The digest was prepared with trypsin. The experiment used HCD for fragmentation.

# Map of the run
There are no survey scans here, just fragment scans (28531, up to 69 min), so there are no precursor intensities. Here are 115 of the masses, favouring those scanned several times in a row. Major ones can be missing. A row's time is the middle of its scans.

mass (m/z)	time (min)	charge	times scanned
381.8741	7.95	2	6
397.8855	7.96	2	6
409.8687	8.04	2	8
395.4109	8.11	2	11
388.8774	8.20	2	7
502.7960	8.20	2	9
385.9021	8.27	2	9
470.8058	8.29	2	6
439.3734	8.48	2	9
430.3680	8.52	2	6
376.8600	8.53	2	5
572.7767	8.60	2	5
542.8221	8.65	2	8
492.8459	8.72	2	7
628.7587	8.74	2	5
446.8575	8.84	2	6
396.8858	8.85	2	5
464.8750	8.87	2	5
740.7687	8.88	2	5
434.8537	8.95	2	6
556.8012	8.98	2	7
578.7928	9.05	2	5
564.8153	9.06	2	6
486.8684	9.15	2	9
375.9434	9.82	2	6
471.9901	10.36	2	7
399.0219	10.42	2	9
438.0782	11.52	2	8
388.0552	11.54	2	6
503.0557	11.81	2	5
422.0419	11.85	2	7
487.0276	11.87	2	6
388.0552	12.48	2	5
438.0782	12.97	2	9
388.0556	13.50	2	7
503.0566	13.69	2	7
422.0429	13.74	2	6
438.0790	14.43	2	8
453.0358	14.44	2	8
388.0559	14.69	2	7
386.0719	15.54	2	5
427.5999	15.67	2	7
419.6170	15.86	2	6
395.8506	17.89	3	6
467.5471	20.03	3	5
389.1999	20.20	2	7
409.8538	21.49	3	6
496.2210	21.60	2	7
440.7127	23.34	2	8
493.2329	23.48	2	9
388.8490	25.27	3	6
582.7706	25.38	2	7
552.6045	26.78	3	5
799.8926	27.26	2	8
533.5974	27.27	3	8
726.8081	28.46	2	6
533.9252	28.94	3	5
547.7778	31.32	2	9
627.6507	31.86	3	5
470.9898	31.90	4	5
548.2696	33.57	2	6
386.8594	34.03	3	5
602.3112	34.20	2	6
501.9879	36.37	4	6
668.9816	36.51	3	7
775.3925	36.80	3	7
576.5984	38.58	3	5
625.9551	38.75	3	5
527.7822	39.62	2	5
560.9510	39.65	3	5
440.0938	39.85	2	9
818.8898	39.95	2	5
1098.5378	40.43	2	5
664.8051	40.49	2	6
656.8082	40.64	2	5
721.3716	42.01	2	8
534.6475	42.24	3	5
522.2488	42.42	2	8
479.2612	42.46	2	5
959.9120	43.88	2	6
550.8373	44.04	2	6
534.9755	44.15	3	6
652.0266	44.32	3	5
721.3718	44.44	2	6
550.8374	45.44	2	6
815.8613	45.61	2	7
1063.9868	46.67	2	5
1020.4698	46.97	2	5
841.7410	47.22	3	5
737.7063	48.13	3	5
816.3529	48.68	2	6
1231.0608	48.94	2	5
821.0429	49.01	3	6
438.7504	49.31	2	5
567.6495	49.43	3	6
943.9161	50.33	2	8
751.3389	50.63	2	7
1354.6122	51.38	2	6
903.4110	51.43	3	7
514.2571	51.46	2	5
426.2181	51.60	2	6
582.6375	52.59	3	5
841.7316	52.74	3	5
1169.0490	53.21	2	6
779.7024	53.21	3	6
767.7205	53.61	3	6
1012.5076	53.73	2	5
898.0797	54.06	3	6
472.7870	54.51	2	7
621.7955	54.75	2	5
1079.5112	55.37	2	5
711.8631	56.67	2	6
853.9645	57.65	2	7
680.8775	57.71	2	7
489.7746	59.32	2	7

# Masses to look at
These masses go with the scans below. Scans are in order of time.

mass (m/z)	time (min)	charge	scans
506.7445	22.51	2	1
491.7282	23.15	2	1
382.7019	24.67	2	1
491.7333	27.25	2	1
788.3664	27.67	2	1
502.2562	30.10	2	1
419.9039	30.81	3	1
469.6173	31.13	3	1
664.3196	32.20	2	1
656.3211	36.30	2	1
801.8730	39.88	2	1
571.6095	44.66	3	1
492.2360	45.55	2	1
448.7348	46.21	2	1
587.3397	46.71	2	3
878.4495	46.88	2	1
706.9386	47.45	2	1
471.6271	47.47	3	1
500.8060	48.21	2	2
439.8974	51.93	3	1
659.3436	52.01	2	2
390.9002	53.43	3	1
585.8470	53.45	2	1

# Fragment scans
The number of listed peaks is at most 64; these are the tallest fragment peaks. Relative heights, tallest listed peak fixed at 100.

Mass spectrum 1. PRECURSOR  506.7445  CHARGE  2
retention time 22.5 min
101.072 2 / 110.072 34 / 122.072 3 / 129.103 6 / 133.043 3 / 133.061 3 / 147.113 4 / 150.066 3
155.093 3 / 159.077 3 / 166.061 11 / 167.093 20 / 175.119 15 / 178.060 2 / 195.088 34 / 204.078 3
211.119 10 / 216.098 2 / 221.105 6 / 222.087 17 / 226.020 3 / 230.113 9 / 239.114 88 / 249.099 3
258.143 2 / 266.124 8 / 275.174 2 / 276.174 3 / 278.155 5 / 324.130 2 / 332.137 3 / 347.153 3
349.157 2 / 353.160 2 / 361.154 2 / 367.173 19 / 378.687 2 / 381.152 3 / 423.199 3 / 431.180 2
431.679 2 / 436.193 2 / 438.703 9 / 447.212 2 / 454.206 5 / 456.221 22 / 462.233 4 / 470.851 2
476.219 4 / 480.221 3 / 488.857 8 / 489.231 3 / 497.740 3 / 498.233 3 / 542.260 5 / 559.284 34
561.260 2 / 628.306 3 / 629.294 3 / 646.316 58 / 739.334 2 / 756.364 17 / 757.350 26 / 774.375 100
What it could be:
1. THQSPGTER, probability 99%
Peak identities: y_7 774.375; b_2 239.114; y_6 646.316; y_5 559.284; imm. H 110.072; y_7-NH3 757.350; y_8^2+ 456.221; b_3 367.173; y_7-H2O 756.364; y_1 175.119; a_2 211.119; int HQ 266.124; b_2-H2O 221.105; y_5-NH3 542.260; b_4 454.206; y_4 462.233; y_6-NH3 629.294; y_6-H2O 628.306; int GT 159.077; parent-H2O^2+ 497.740; parent-NH3^2+ 498.233; y_8-H2O^2+ 447.212; int HQS 353.160; y_7-H2O^2+ 378.687; imm. Q 101.072; b_4-H2O 436.193; int QS 216.098

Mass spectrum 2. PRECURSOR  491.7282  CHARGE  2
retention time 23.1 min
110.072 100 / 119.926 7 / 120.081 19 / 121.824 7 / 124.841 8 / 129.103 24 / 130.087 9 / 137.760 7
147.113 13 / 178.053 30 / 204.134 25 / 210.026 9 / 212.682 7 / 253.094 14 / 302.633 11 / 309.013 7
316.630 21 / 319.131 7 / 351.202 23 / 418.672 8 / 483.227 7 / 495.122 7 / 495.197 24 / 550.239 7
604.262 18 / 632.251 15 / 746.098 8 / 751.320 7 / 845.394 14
What it could be:
1. HDNQHFGK, probability 99%
Peak identities: imm. H 110.072; y_2 204.134; y_1-H2O 129.103; b_4 495.197; y_3 351.202; b_5^2+ 316.630; imm. F 120.081; a_5 604.262; b_5 632.251; y_7 845.394; b_2 253.094; y_1 147.113; y_1-NH3 130.087; b_7^2+ 418.672

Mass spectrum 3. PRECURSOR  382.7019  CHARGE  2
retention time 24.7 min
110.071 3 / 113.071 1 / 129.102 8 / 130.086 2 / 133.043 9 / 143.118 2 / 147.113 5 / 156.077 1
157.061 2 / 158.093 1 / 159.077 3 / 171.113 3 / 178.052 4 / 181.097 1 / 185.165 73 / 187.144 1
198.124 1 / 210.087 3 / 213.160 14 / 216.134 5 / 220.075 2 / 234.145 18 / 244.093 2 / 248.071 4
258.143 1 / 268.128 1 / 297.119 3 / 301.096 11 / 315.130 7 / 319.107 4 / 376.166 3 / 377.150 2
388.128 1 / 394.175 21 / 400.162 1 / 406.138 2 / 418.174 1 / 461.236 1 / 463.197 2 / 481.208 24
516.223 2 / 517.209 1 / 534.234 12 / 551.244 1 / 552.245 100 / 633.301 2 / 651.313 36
What it could be:
1. IVASC[Carbamidomethyl]SK, probability 99%
Peak identities: y_5 552.245; a_2 185.165; y_6 651.313; y_4 481.208; y_3 394.175; y_2 234.145; b_2 213.160; y_5-H2O 534.234; int ASC[Carbamidomethyl]-H2O 301.096; imm. C(cam) 133.043; y_1-H2O 129.102; y_1 147.113; y_2-H2O 216.134; int SC[Carbamidomethyl] 248.071; int ASC[Carbamidomethyl] 319.107; int VA 171.113; y_3-H2O 376.166; int AS 159.077; int ASC[Carbamidomethyl]S 406.138; y_1-NH3 130.086; y_6-H2O 633.301; y_4-H2O 463.197; int VA-CO 143.118; int SC[Carbamidomethyl]-CO 220.075; y_3-NH3 377.150; int VAS 258.143; int VASC[Carbamidomethyl] 418.174

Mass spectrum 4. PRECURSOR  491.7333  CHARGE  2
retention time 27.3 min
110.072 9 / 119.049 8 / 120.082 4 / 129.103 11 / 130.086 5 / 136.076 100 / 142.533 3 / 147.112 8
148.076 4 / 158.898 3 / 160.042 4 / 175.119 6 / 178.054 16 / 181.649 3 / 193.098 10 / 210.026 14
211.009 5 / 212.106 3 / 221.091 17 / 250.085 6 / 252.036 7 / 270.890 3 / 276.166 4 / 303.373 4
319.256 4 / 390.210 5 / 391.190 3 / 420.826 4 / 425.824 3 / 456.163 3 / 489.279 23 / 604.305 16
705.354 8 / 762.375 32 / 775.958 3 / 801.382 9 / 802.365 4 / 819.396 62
What it could be:
1. YGGTDVNTR, probability 99%
Peak identities: imm. Y 136.076; y_8 819.396; y_7 762.375; y_4 489.279; b_2 221.091; y_5 604.305; a_2 193.098; y_8-H2O 801.382; y_6 705.354; y_1 175.119; y_3 390.210; y_8-NH3 802.365; y_2 276.166

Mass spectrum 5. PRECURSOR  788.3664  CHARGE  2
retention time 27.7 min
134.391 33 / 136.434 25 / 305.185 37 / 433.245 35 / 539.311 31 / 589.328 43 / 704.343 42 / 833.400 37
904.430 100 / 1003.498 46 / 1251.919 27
What it could be:
1. ESNNQVAEN[Deamidated]GVQTGK, probability 90%
Peak identities: y_9 904.430; y_10 1003.498; y_6 589.328; y_8 833.400; y_3 305.185; y_4 433.245

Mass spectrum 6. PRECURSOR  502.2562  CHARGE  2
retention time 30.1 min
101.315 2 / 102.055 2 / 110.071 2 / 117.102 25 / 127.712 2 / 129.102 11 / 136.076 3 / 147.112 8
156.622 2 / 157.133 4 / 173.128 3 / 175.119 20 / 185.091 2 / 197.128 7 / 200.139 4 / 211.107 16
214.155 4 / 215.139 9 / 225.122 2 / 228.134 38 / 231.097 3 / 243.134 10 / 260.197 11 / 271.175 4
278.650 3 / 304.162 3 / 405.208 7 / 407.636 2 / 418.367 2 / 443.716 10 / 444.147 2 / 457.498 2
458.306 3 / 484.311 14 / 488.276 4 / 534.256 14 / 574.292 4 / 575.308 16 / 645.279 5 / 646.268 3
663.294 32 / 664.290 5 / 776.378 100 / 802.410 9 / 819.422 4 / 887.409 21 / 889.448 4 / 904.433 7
What it could be:
1. VQIEETER, probability 99%
Peak identities: y_6 776.378; b_2 228.134; y_5 663.294; y_7-NH3 887.409; y_1 175.119; b_2-NH3 211.107; y_4 534.256; int IE 243.134; y_7-H2O^2+ 443.716; int IE-CO 215.139; y_3 405.208; y_7 904.433; y_5-H2O 645.279; a_2 200.139; y_2 304.162; int ET 231.097; y_5-NH3 646.268; imm. E 102.055; int IE-H2O 225.122

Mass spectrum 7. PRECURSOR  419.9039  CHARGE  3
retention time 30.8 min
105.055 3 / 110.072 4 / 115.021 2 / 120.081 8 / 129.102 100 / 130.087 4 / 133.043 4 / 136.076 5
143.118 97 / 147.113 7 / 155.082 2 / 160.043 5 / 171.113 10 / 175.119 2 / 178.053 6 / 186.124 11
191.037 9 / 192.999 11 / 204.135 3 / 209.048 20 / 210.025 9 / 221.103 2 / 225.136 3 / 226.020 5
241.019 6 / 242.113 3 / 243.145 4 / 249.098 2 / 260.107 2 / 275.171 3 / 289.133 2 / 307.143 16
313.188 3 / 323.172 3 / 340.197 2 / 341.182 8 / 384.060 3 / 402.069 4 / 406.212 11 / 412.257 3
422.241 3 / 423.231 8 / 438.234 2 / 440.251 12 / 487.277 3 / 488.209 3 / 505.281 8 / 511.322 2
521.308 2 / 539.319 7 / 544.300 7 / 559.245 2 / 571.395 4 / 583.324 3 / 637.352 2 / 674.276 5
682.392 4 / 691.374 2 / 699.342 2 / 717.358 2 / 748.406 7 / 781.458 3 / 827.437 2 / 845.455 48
What it could be:
1. GIGGKPGSVVVC[Carbamidomethyl]K, probability 99%
Peak identities: y_1-H2O 129.102; a_2 143.118; y_8 845.455; y_2 307.143; int PGSVV 440.251; int GK 186.124; y_3 406.212; b_2 171.113; y_8^2+ 423.231; y_4 505.281; int PGSV 341.182; y_11^2+ 544.300; y_7 748.406; y_1 147.113; int PGSVVV 539.319; int GGK 243.145; imm. C(cam) 133.043; y_1-NH3 130.087; int PGS 242.113; y_9^2+ 487.277; int VC[Carbamidomethyl] 260.107; y_2-H2O 289.133; y_8-H2O 827.437; y_6 691.374; int GGKP 340.197; int PG 155.082

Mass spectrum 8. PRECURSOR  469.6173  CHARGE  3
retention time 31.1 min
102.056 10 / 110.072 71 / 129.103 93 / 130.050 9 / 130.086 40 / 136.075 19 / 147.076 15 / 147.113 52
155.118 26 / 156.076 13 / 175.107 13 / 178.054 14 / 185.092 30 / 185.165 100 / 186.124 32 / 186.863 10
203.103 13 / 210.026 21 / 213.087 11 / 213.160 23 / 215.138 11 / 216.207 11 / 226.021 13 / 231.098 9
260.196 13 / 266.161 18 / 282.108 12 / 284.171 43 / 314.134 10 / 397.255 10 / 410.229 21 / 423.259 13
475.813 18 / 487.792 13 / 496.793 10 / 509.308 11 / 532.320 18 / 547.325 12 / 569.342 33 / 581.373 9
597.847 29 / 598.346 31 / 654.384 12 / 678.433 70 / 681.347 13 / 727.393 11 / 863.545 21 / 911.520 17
What it could be:
1. VLTTEGKPALIHK, probability 99%
Peak identities: a_2 185.165; y_1-H2O 129.103; imm. H 110.072; y_6 678.433; y_1 147.113; y_2 284.171; y_1-NH3 130.086; int GK 186.124; y_11^2+ isotope 598.346; int TT-H2O 185.092; y_11^2+ 597.847; b_2 213.160; y_8 863.545; y_2-H2O 266.161; int PALIH 532.320; int TT-CO 175.107; int TT 203.103; y_9-H2O^2+ 487.792; y_12^2+ 654.384; y_10^2+ 547.325; int TE-H2O 213.087; int LT 215.138; imm. E 102.056; y_9^2+ 496.793; y_3 397.255; int TE 231.098; y_5 581.373

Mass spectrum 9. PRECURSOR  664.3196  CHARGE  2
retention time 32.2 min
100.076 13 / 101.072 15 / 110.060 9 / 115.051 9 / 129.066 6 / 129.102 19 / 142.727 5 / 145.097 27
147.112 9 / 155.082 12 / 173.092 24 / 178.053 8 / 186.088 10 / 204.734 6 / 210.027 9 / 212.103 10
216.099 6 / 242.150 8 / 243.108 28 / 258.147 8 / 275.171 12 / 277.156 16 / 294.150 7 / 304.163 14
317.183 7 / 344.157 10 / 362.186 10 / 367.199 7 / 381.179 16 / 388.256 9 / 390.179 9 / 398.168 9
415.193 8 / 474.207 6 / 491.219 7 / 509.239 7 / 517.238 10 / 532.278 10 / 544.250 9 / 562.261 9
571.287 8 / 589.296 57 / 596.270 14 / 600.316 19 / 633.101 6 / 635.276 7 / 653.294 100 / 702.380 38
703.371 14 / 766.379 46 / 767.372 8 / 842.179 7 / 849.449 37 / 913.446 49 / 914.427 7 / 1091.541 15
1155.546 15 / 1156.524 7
What it could be:
1. ATGGQFIGSQSM[Oxidation]K, probability 99%
Peak identities: y_6 653.294; y_6-CH4SO 589.296; y_8 913.446; y_7 766.379; y_7-CH4SO 702.380; y_8-CH4SO 849.449; int GGQ 243.108; a_2 145.097; b_2 173.092; y_1-H2O 129.102; y_3 381.179; y_11-CH4SO 1091.541; imm. Q 101.072; y_11 1155.546; y_5 596.270; b_2-H2O 155.082; int GQ 186.088; b_3-H2O 212.103; int TGGQ 344.157; b_5-NH3 398.168; b_6-H2O 544.250; y_1 147.112; int GG 115.051; int GGQF 390.179; b_6 562.261; int IGS 258.147; b_5 415.193; y_6-H2O 635.276; y_3-CH4SO 317.183; y_2 294.150; y_4 509.239; int SQ 216.099

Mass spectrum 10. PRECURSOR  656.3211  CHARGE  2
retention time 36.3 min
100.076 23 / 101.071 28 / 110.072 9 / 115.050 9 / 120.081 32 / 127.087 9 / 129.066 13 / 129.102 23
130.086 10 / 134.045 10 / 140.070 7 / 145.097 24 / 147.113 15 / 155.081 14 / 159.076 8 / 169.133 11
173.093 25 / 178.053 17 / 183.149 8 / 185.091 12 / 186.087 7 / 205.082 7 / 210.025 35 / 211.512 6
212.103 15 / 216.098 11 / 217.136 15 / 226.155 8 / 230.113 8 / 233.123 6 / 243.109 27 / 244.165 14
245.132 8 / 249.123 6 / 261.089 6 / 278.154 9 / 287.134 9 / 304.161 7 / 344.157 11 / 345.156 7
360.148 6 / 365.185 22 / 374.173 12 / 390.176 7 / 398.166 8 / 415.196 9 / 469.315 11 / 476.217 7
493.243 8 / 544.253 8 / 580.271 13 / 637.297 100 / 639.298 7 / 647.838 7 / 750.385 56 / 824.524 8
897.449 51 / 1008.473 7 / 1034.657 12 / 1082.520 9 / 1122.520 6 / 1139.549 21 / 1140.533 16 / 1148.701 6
Compared with scan 9, this peptide measures about 16.00 Da lighter. Shared peaks include that scan's b_2, b_5 and y_1. Shifted by that mass: that scan's y_2 to 278.154, y_3 to 365.185, y_4 to 493.243, y_5 to 580.271, y_6 to 637.297.
What it could be:
1. ATGGQFIGSQSMK, probability 99%
Peak identities: y_6 637.297; y_7 750.385; y_8 897.449; imm. F 120.081; imm. Q 101.071; int GGQ 243.109; b_2 173.093; a_2 145.097; y_1-H2O 129.102; y_3 365.185; y_11 1139.549; b_3-H2O 212.103; y_1 147.113; b_2-H2O 155.081; y_5 580.271; int TGGQ 344.157; int SQ 216.098; y_1-NH3 130.086; b_5 415.196; y_10 1082.520; b_4 287.134; y_2 278.154; int GG 115.050; b_5-NH3 398.166; b_6-H2O 544.253; int TG 159.076; y_4 493.243; b_3 230.113; int GQ 186.087; y_4-NH3 476.217; int GGQF 390.176; y_9-NH3 1008.473; y_11-NH3 1122.520

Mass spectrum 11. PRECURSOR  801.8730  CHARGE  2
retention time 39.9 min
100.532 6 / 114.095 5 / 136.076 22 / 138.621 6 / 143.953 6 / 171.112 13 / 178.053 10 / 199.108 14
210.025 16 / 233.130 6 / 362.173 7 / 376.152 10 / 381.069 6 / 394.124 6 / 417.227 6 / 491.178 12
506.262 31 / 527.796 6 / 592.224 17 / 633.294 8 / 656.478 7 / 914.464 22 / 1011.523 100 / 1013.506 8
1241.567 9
What it could be:
1. TPYDDPPALSEGAGGR, probability 90%
Peak identities: y_11 1011.523; y_11^2+ 506.262; imm. Y 136.076; y_10 914.464; b_5 592.224; b_2 199.108; a_2 171.112; int PYDD 491.178; int PYD 376.152; y_13 1241.567; y_7 633.294; b_3 362.173; int YDD 394.124; y_5 417.227

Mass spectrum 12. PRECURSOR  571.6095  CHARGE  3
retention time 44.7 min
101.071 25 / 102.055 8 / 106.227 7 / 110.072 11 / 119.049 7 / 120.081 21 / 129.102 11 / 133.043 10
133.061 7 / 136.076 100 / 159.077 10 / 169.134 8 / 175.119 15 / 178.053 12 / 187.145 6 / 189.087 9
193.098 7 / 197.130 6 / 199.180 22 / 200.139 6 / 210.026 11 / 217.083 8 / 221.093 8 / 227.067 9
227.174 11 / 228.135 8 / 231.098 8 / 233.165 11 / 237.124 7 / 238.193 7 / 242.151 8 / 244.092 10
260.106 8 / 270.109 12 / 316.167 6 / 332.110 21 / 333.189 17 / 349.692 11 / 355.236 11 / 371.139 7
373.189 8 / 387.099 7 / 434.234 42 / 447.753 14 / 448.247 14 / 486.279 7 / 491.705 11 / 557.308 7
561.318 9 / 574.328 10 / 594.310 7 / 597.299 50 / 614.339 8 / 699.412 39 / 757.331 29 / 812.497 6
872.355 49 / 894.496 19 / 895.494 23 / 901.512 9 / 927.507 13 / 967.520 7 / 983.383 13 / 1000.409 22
What it could be:
1. LLQMAGVQDC[Carbamidomethyl]YTSAR, probability 99%
Peak identities: imm. Y 136.076; y_5 597.299; y_7 872.355; y_4 434.234; y_6 757.331; imm. Q 101.071; y_8 1000.409; a_2 199.180; y_3 333.189; y_1 175.119; y_8-NH3 983.383; b_3 355.236; b_2 227.174; y_8-H2O^2+ 491.705; imm. C(cam) 133.043; int QD 244.092; int SA 159.077; int TS 189.087; int LQ 242.151; int QM 260.106; int LQM 373.189; int VQ 228.135; b_6 614.339; b_4 486.279; b_5 557.308; int VQ-CO 200.139; y_3-NH3 316.167

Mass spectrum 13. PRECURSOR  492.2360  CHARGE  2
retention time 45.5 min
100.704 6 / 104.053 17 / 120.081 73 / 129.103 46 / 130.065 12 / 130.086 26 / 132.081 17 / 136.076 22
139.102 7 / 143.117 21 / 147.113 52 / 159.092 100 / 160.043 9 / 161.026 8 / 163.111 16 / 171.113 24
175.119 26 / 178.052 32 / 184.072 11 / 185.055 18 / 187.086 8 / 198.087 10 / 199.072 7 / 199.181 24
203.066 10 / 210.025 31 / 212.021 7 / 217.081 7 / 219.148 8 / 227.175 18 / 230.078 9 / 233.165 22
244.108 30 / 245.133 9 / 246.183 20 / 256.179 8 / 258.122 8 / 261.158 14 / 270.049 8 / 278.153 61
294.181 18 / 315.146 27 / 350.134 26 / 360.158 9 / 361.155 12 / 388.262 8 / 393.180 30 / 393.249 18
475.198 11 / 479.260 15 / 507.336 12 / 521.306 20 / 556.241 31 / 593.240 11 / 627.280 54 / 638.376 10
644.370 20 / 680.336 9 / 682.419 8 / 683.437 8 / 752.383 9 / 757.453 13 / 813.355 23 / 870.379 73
What it could be:
1. IGWAYDMK, probability 99%
Peak identities: imm. W 159.092; y_7 870.379; y_2 278.153; y_5 627.280; y_1 147.113; y_1-H2O 129.103; y_4 556.241; y_3 393.180; int GW 244.108; int GWA 315.146; y_1-NH3 130.086; int AYD 350.134; b_2 171.113; y_6 813.355; imm. Y 136.076; a_2 143.117; imm. M 104.053; int WA 258.122

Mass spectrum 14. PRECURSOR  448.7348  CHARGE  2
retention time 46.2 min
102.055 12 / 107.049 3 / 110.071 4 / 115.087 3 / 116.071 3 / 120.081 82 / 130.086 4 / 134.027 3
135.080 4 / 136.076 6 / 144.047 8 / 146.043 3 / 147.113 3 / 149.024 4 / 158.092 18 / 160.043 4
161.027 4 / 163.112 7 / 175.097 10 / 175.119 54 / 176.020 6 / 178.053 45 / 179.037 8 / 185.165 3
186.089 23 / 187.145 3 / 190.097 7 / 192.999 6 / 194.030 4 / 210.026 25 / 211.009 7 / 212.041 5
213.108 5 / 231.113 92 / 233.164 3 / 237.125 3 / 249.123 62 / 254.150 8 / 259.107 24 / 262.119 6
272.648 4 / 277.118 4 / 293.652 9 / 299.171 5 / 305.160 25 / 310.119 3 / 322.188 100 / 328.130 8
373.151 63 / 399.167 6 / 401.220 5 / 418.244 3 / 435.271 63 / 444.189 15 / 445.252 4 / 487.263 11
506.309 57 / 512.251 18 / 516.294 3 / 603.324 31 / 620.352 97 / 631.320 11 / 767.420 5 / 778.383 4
What it could be:
1. EFNAIFR, probability 99%
Peak identities: y_2 322.188; y_5 620.352; imm. F 120.081; b_3-H2O 373.151; y_3 435.271; a_2 249.123; y_4 506.309; y_1 175.119; y_5-NH3 603.324; y_2-NH3 305.160; b_2-H2O 259.107; int NA 186.089; y_1-NH3 158.092; b_4-H2O 444.189; a_1 102.055; int FN 262.119; y_6 767.420; int NAI 299.171; b_2 277.118; y_3-NH3 418.244

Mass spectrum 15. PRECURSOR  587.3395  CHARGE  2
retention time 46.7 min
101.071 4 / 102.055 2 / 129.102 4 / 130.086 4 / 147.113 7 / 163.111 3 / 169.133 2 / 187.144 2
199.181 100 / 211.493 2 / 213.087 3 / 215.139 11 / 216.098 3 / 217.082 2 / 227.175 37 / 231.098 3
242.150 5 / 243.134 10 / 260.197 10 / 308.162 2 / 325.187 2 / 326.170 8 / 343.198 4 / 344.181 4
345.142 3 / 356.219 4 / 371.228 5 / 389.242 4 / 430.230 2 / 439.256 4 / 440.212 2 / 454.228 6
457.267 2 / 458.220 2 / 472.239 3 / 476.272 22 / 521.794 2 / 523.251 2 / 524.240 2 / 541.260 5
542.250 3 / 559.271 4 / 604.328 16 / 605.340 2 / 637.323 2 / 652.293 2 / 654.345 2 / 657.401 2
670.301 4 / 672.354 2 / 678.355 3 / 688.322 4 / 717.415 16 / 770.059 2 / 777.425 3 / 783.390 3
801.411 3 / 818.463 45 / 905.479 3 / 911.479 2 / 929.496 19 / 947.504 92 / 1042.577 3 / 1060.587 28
What it could be:
1. ILETLQSELK, probability 99%
Peak identities: a_2 199.181; y_8 947.504; y_7 818.463; b_2 227.175; y_9 1060.587; y_4 476.272; y_8-H2O 929.496; y_5 604.328; y_6 717.415; int TL 215.139; int LE 243.134; y_2 260.197; int LET-H2O 326.170; y_1 147.113; y_3-H2O 371.228; int LQ 242.150; y_1-H2O 129.102; imm. Q 101.071; y_3 389.242; b_4-H2O 439.256; int TLQ 343.198; b_3 356.219; int LET 344.181; y_1-NH3 130.086; int ET 231.098; int ET-H2O 213.087; int ETLQ 472.239; y_9-H2O 1042.577; int QSE 345.142; int QS 216.098; b_4 457.267; int TL-CO 187.144; int TLQ-H2O 325.187; int SE 217.082; y_9-H2O^2+ 521.794; int TLQS 430.230; imm. E 102.055

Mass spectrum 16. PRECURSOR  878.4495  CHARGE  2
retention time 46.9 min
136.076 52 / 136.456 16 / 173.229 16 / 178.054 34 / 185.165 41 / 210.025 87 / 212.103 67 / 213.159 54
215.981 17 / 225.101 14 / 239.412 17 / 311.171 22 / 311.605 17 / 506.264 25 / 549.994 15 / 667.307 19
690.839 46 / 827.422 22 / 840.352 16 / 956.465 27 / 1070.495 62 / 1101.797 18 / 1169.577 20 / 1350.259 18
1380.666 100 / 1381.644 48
What it could be:
1. VLYPNVNEDETPLPR, probability 90%
Peak identities: y_12 1380.666; int PN 212.103; b_2 213.159; imm. Y 136.076; y_12^2+ 690.839; a_2 185.165; y_8 956.465; int PNV 311.171; y_7 827.422; y_10 1169.577

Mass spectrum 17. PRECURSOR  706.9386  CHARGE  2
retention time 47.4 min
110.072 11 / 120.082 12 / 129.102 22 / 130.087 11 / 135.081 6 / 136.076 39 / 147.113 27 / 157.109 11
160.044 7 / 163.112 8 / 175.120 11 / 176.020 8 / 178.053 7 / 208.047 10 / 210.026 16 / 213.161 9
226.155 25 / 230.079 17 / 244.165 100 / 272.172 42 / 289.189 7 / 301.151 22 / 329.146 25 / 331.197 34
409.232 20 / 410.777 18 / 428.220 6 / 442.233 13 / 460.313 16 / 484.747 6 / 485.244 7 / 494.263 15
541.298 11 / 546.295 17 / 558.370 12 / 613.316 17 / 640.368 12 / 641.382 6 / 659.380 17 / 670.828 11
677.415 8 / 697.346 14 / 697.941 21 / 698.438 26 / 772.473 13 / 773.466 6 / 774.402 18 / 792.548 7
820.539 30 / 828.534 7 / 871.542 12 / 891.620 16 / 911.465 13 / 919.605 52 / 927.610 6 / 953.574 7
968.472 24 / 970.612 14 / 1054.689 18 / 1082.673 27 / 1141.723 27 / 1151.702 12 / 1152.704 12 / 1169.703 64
What it could be:
1. RPLVLQLVYSPK, probability 90%
Peak identities: y_2 244.165; b_10 1169.703; b_8 919.605; imm. Y 136.076; y_3 331.197; b_7 820.539; y_1 147.113; b_9 1082.673; y_2-H2O 226.155; y_1-H2O 129.102; b_7^2+ 410.777; y_4 494.263; b_10-H2O isotope 1152.704; b_10-H2O 1151.702; y_1-NH3 130.087; int LV 213.161; a_7 792.548

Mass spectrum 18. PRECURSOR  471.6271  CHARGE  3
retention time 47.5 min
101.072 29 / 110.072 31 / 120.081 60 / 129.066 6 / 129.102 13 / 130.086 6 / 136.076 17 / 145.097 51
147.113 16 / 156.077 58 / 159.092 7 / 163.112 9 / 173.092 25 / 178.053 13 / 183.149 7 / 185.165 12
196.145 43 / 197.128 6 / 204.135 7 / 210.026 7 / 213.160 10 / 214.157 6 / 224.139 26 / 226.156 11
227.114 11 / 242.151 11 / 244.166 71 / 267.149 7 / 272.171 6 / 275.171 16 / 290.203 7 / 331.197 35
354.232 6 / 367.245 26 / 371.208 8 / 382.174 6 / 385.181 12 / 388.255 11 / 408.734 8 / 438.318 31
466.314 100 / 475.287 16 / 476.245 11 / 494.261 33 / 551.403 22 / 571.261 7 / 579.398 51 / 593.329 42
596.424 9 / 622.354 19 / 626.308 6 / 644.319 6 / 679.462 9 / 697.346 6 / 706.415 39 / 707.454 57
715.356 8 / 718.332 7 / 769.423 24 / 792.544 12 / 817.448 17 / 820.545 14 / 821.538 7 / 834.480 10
Same neutral mass as scan 17, at another charge and at about the same time. Recurring here: scan 17's b_7, y_1, y_2, y_3 and y_4.
What it could be:
1. RPLVLQLVYSPK, probability 99%
Peak identities: b_4 466.314; y_2 244.166; b_6 707.454; b_5 579.398; y_5 593.329; y_6 706.415; y_3 331.197; y_4 494.261; a_4 438.318; imm. Q 101.072; b_3 367.245; a_5 551.403; imm. Y 136.076; y_7-NH3 817.448; y_1 147.113; b_7 820.545; y_1-H2O 129.102; int LV-CO 185.165; a_7 792.544; y_2-H2O 226.156; int LQ 242.151; int LV 213.160; y_7 834.480; a_6 679.462; y_7-H2O^2+ 408.734; b_5^2+ 290.203; int LQ-CO 214.157; b_6^2+ 354.232; y_1-NH3 130.086

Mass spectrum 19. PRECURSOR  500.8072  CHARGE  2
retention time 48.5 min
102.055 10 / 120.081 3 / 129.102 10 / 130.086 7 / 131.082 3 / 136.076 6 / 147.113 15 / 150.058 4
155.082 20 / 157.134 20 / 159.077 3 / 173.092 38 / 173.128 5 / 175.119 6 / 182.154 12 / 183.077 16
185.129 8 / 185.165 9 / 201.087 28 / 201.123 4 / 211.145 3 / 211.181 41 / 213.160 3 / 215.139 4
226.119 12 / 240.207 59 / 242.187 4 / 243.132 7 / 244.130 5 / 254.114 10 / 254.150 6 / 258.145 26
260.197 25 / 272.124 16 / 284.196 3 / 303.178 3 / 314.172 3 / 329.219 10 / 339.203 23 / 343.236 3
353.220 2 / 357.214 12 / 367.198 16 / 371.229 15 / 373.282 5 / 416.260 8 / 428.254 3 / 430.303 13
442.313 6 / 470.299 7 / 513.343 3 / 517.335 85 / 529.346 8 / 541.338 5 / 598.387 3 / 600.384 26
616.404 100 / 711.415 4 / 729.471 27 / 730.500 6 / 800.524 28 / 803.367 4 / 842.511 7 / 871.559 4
What it could be:
1. EAALVSGLLK, probability 99%
Peak identities: y_6 616.404; y_5 517.335; a_2 173.092; y_8 800.524; b_2 201.087; int SGL 258.145; y_2 260.197; int AL-CO 157.134; b_4-H2O 367.198; b_3 272.124; b_2-H2O 183.077; int ALVS 371.229; y_1 147.113; y_4 430.303; int LVSG 357.214; y_1-H2O 129.102; b_3-H2O 254.114; a_1 102.055; int LV-CO 185.165; int AL 185.129; y_1-NH3 130.086; y_3 373.282; a_3 244.130; y_9 871.559; y_2-H2O 242.187; y_6-H2O 598.387; int LV 213.160; int ALV 284.196

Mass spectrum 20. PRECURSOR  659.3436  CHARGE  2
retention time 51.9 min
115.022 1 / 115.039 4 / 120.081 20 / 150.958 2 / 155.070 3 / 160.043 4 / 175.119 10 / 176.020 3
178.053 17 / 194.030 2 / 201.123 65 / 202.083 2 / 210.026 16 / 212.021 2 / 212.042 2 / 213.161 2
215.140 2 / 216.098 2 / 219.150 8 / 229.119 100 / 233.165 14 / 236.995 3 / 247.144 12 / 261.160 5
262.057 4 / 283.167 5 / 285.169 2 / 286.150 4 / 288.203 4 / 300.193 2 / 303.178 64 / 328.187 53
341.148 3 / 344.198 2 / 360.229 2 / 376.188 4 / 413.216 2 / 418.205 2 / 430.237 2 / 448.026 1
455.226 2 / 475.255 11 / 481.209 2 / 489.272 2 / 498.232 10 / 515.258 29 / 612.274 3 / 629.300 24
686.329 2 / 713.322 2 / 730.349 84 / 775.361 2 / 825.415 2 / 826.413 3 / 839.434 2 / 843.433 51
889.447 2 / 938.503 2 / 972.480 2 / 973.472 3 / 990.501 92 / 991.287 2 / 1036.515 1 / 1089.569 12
What it could be:
1. DLVFITNPDQR, probability 99%
Peak identities: b_2 229.119; y_8 990.501; y_6 730.349; a_2 201.123; y_2 303.178; b_3 328.187; y_7 843.433; y_4 515.258; y_5 629.300; imm. F 120.081; int FI-CO 233.165; int VF 247.144; y_9 1089.569; b_4 475.255; y_4-NH3 498.232; y_1 175.119; int VF-CO 219.150; int FI 261.160; y_2-NH3 286.150; y_5-NH3 612.274; y_8-NH3 973.472; y_7-NH3 826.413; int PDQ 341.148; int TN 216.098; a_3 300.193; int IT 215.140; y_6-NH3 713.322; y_7-H2O 825.415; int LVF 360.229; int LV 213.161; y_3 418.205; y_2-H2O 285.169; y_7-H2O^2+ 413.216

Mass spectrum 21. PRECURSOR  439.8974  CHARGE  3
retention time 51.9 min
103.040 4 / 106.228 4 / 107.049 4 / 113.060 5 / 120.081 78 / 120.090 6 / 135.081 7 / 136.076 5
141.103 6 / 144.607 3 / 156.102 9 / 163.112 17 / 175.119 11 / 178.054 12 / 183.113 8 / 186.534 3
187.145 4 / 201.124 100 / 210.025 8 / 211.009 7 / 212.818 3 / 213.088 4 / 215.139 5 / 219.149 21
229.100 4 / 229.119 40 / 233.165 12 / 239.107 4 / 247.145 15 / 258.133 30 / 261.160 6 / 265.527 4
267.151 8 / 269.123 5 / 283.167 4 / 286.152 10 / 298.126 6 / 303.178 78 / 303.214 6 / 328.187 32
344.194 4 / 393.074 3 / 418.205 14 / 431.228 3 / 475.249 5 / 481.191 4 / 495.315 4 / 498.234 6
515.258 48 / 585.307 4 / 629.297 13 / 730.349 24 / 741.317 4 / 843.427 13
Same neutral mass as scan 20, in a different charge state and at about the same time. Shared peaks include scan 20's b_3, y_1, y_2, y_3, y_4, y_5, y_6 and y_7.
What it could be:
1. DLVFITNPDQR, probability 99%
Peak identities: a_2 201.124; imm. F 120.081; y_2 303.178; y_4 515.258; b_2 229.119; b_3 328.187; y_4^2+ 258.133; y_6 730.349; int VF-CO 219.149; int VF 247.145; y_3 418.205; y_7 843.427; y_5 629.297; int FI-CO 233.165; y_1 175.119; y_2-NH3 286.152; y_4-NH3 498.234; int FI 261.160; int IT 215.139; int IT-CO 187.145; int PD 213.088

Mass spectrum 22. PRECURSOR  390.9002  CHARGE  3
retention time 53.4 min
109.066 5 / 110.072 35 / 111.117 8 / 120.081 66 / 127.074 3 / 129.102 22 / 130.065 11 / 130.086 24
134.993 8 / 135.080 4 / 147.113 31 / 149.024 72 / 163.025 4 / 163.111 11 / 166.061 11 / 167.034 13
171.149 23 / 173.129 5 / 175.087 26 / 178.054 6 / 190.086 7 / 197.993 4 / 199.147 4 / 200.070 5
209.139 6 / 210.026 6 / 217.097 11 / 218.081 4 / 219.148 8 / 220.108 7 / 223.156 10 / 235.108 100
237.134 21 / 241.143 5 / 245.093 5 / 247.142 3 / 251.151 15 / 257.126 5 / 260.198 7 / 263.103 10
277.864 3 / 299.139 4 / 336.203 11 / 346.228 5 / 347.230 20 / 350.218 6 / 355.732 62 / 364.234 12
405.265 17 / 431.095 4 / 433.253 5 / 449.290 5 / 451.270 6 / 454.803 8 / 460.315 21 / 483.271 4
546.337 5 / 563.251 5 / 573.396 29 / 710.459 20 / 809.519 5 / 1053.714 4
What it could be:
1. DFVVHLISLK, probability 99%
Peak identities: a_2 235.108; imm. F 120.081; y_6^2+ 355.732; imm. H 110.072; y_1 147.113; y_5 573.396; y_1-NH3 130.086; int VV-CO 171.149; y_1-H2O 129.102; y_4 460.315; int VH 237.134; y_6 710.459; y_3 347.230; y_7^2+ 405.265; int HL 251.151; int HLI 364.234; int VVH 336.203; b_2 263.103; int HL-CO 223.156; y_8^2+ 454.803; int FV-CO 219.148; y_2 260.198; int HLIS 451.270; int VH-CO 209.139; int VHL 350.218; b_2-H2O 245.093; int VVHL 449.290; y_7 809.519; int VV 199.147; int FVVH 483.271; int FV 247.142

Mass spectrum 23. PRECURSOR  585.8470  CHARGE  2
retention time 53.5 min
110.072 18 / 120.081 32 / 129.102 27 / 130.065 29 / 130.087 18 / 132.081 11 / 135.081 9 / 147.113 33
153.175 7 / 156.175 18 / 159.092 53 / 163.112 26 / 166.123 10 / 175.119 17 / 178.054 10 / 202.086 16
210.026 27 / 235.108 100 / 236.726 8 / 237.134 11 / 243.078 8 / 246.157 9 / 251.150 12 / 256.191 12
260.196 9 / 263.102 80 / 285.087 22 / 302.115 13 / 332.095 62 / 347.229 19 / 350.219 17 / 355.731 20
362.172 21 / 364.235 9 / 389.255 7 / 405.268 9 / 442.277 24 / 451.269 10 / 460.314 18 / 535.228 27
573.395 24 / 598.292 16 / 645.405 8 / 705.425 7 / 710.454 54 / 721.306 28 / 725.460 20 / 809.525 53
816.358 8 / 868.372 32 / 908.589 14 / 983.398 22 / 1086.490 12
The same neutral mass as scan 22, at another charge and at about the same time. The peaks in common include that scan's y_2, y_3, y_4, y_5, y_6, y_6^2+, y_7 and y_7^2+.
What it could be:
1. DFVVHLISLK, probability 99%
Peak identities: a_2 235.108; b_2 263.102; y_6 710.454; y_7 809.525; y_1 147.113; imm. F 120.081; y_1-H2O 129.102; y_5 573.395; b_3 362.172; y_6^2+ 355.731; y_3 347.229; imm. H 110.072; y_1-NH3 130.087; y_4 460.314; int VHL 350.219; b_5 598.292; y_8 908.589; int HL 251.150; int VH 237.134; int HLIS 451.269; int HLI 364.235; y_2 260.196; y_7^2+ 405.268

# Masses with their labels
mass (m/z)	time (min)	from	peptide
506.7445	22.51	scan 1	THQSPGTER
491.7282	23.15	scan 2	HDNQHFGK
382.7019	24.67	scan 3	IVASC[Carbamidomethyl]SK
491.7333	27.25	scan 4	YGGTDVNTR
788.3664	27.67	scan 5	ESNNQVAEN[Deamidated]GVQTGK
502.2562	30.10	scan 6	VQIEETER
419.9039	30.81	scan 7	GIGGKPGSVVVC[Carbamidomethyl]K
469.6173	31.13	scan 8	VLTTEGKPALIHK
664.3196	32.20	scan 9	ATGGQFIGSQSM[Oxidation]K
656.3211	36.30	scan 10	ATGGQFIGSQSMK
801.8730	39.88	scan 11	TPYDDPPALSEGAGGR
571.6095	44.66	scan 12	LLQMAGVQDC[Carbamidomethyl]YTSAR
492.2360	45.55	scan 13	IGWAYDMK
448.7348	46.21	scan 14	EFNAIFR
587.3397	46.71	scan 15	ILETLQSELK
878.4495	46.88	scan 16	VLYPNVNEDETPLPR
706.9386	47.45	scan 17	RPLVLQLVYSPK
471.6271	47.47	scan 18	RPLVLQLVYSPK
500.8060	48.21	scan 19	EAALVSGLLK
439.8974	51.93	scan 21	DLVFITNPDQR
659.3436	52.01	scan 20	DLVFITNPDQR
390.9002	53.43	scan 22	DFVVHLISLK
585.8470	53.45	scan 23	DFVVHLISLK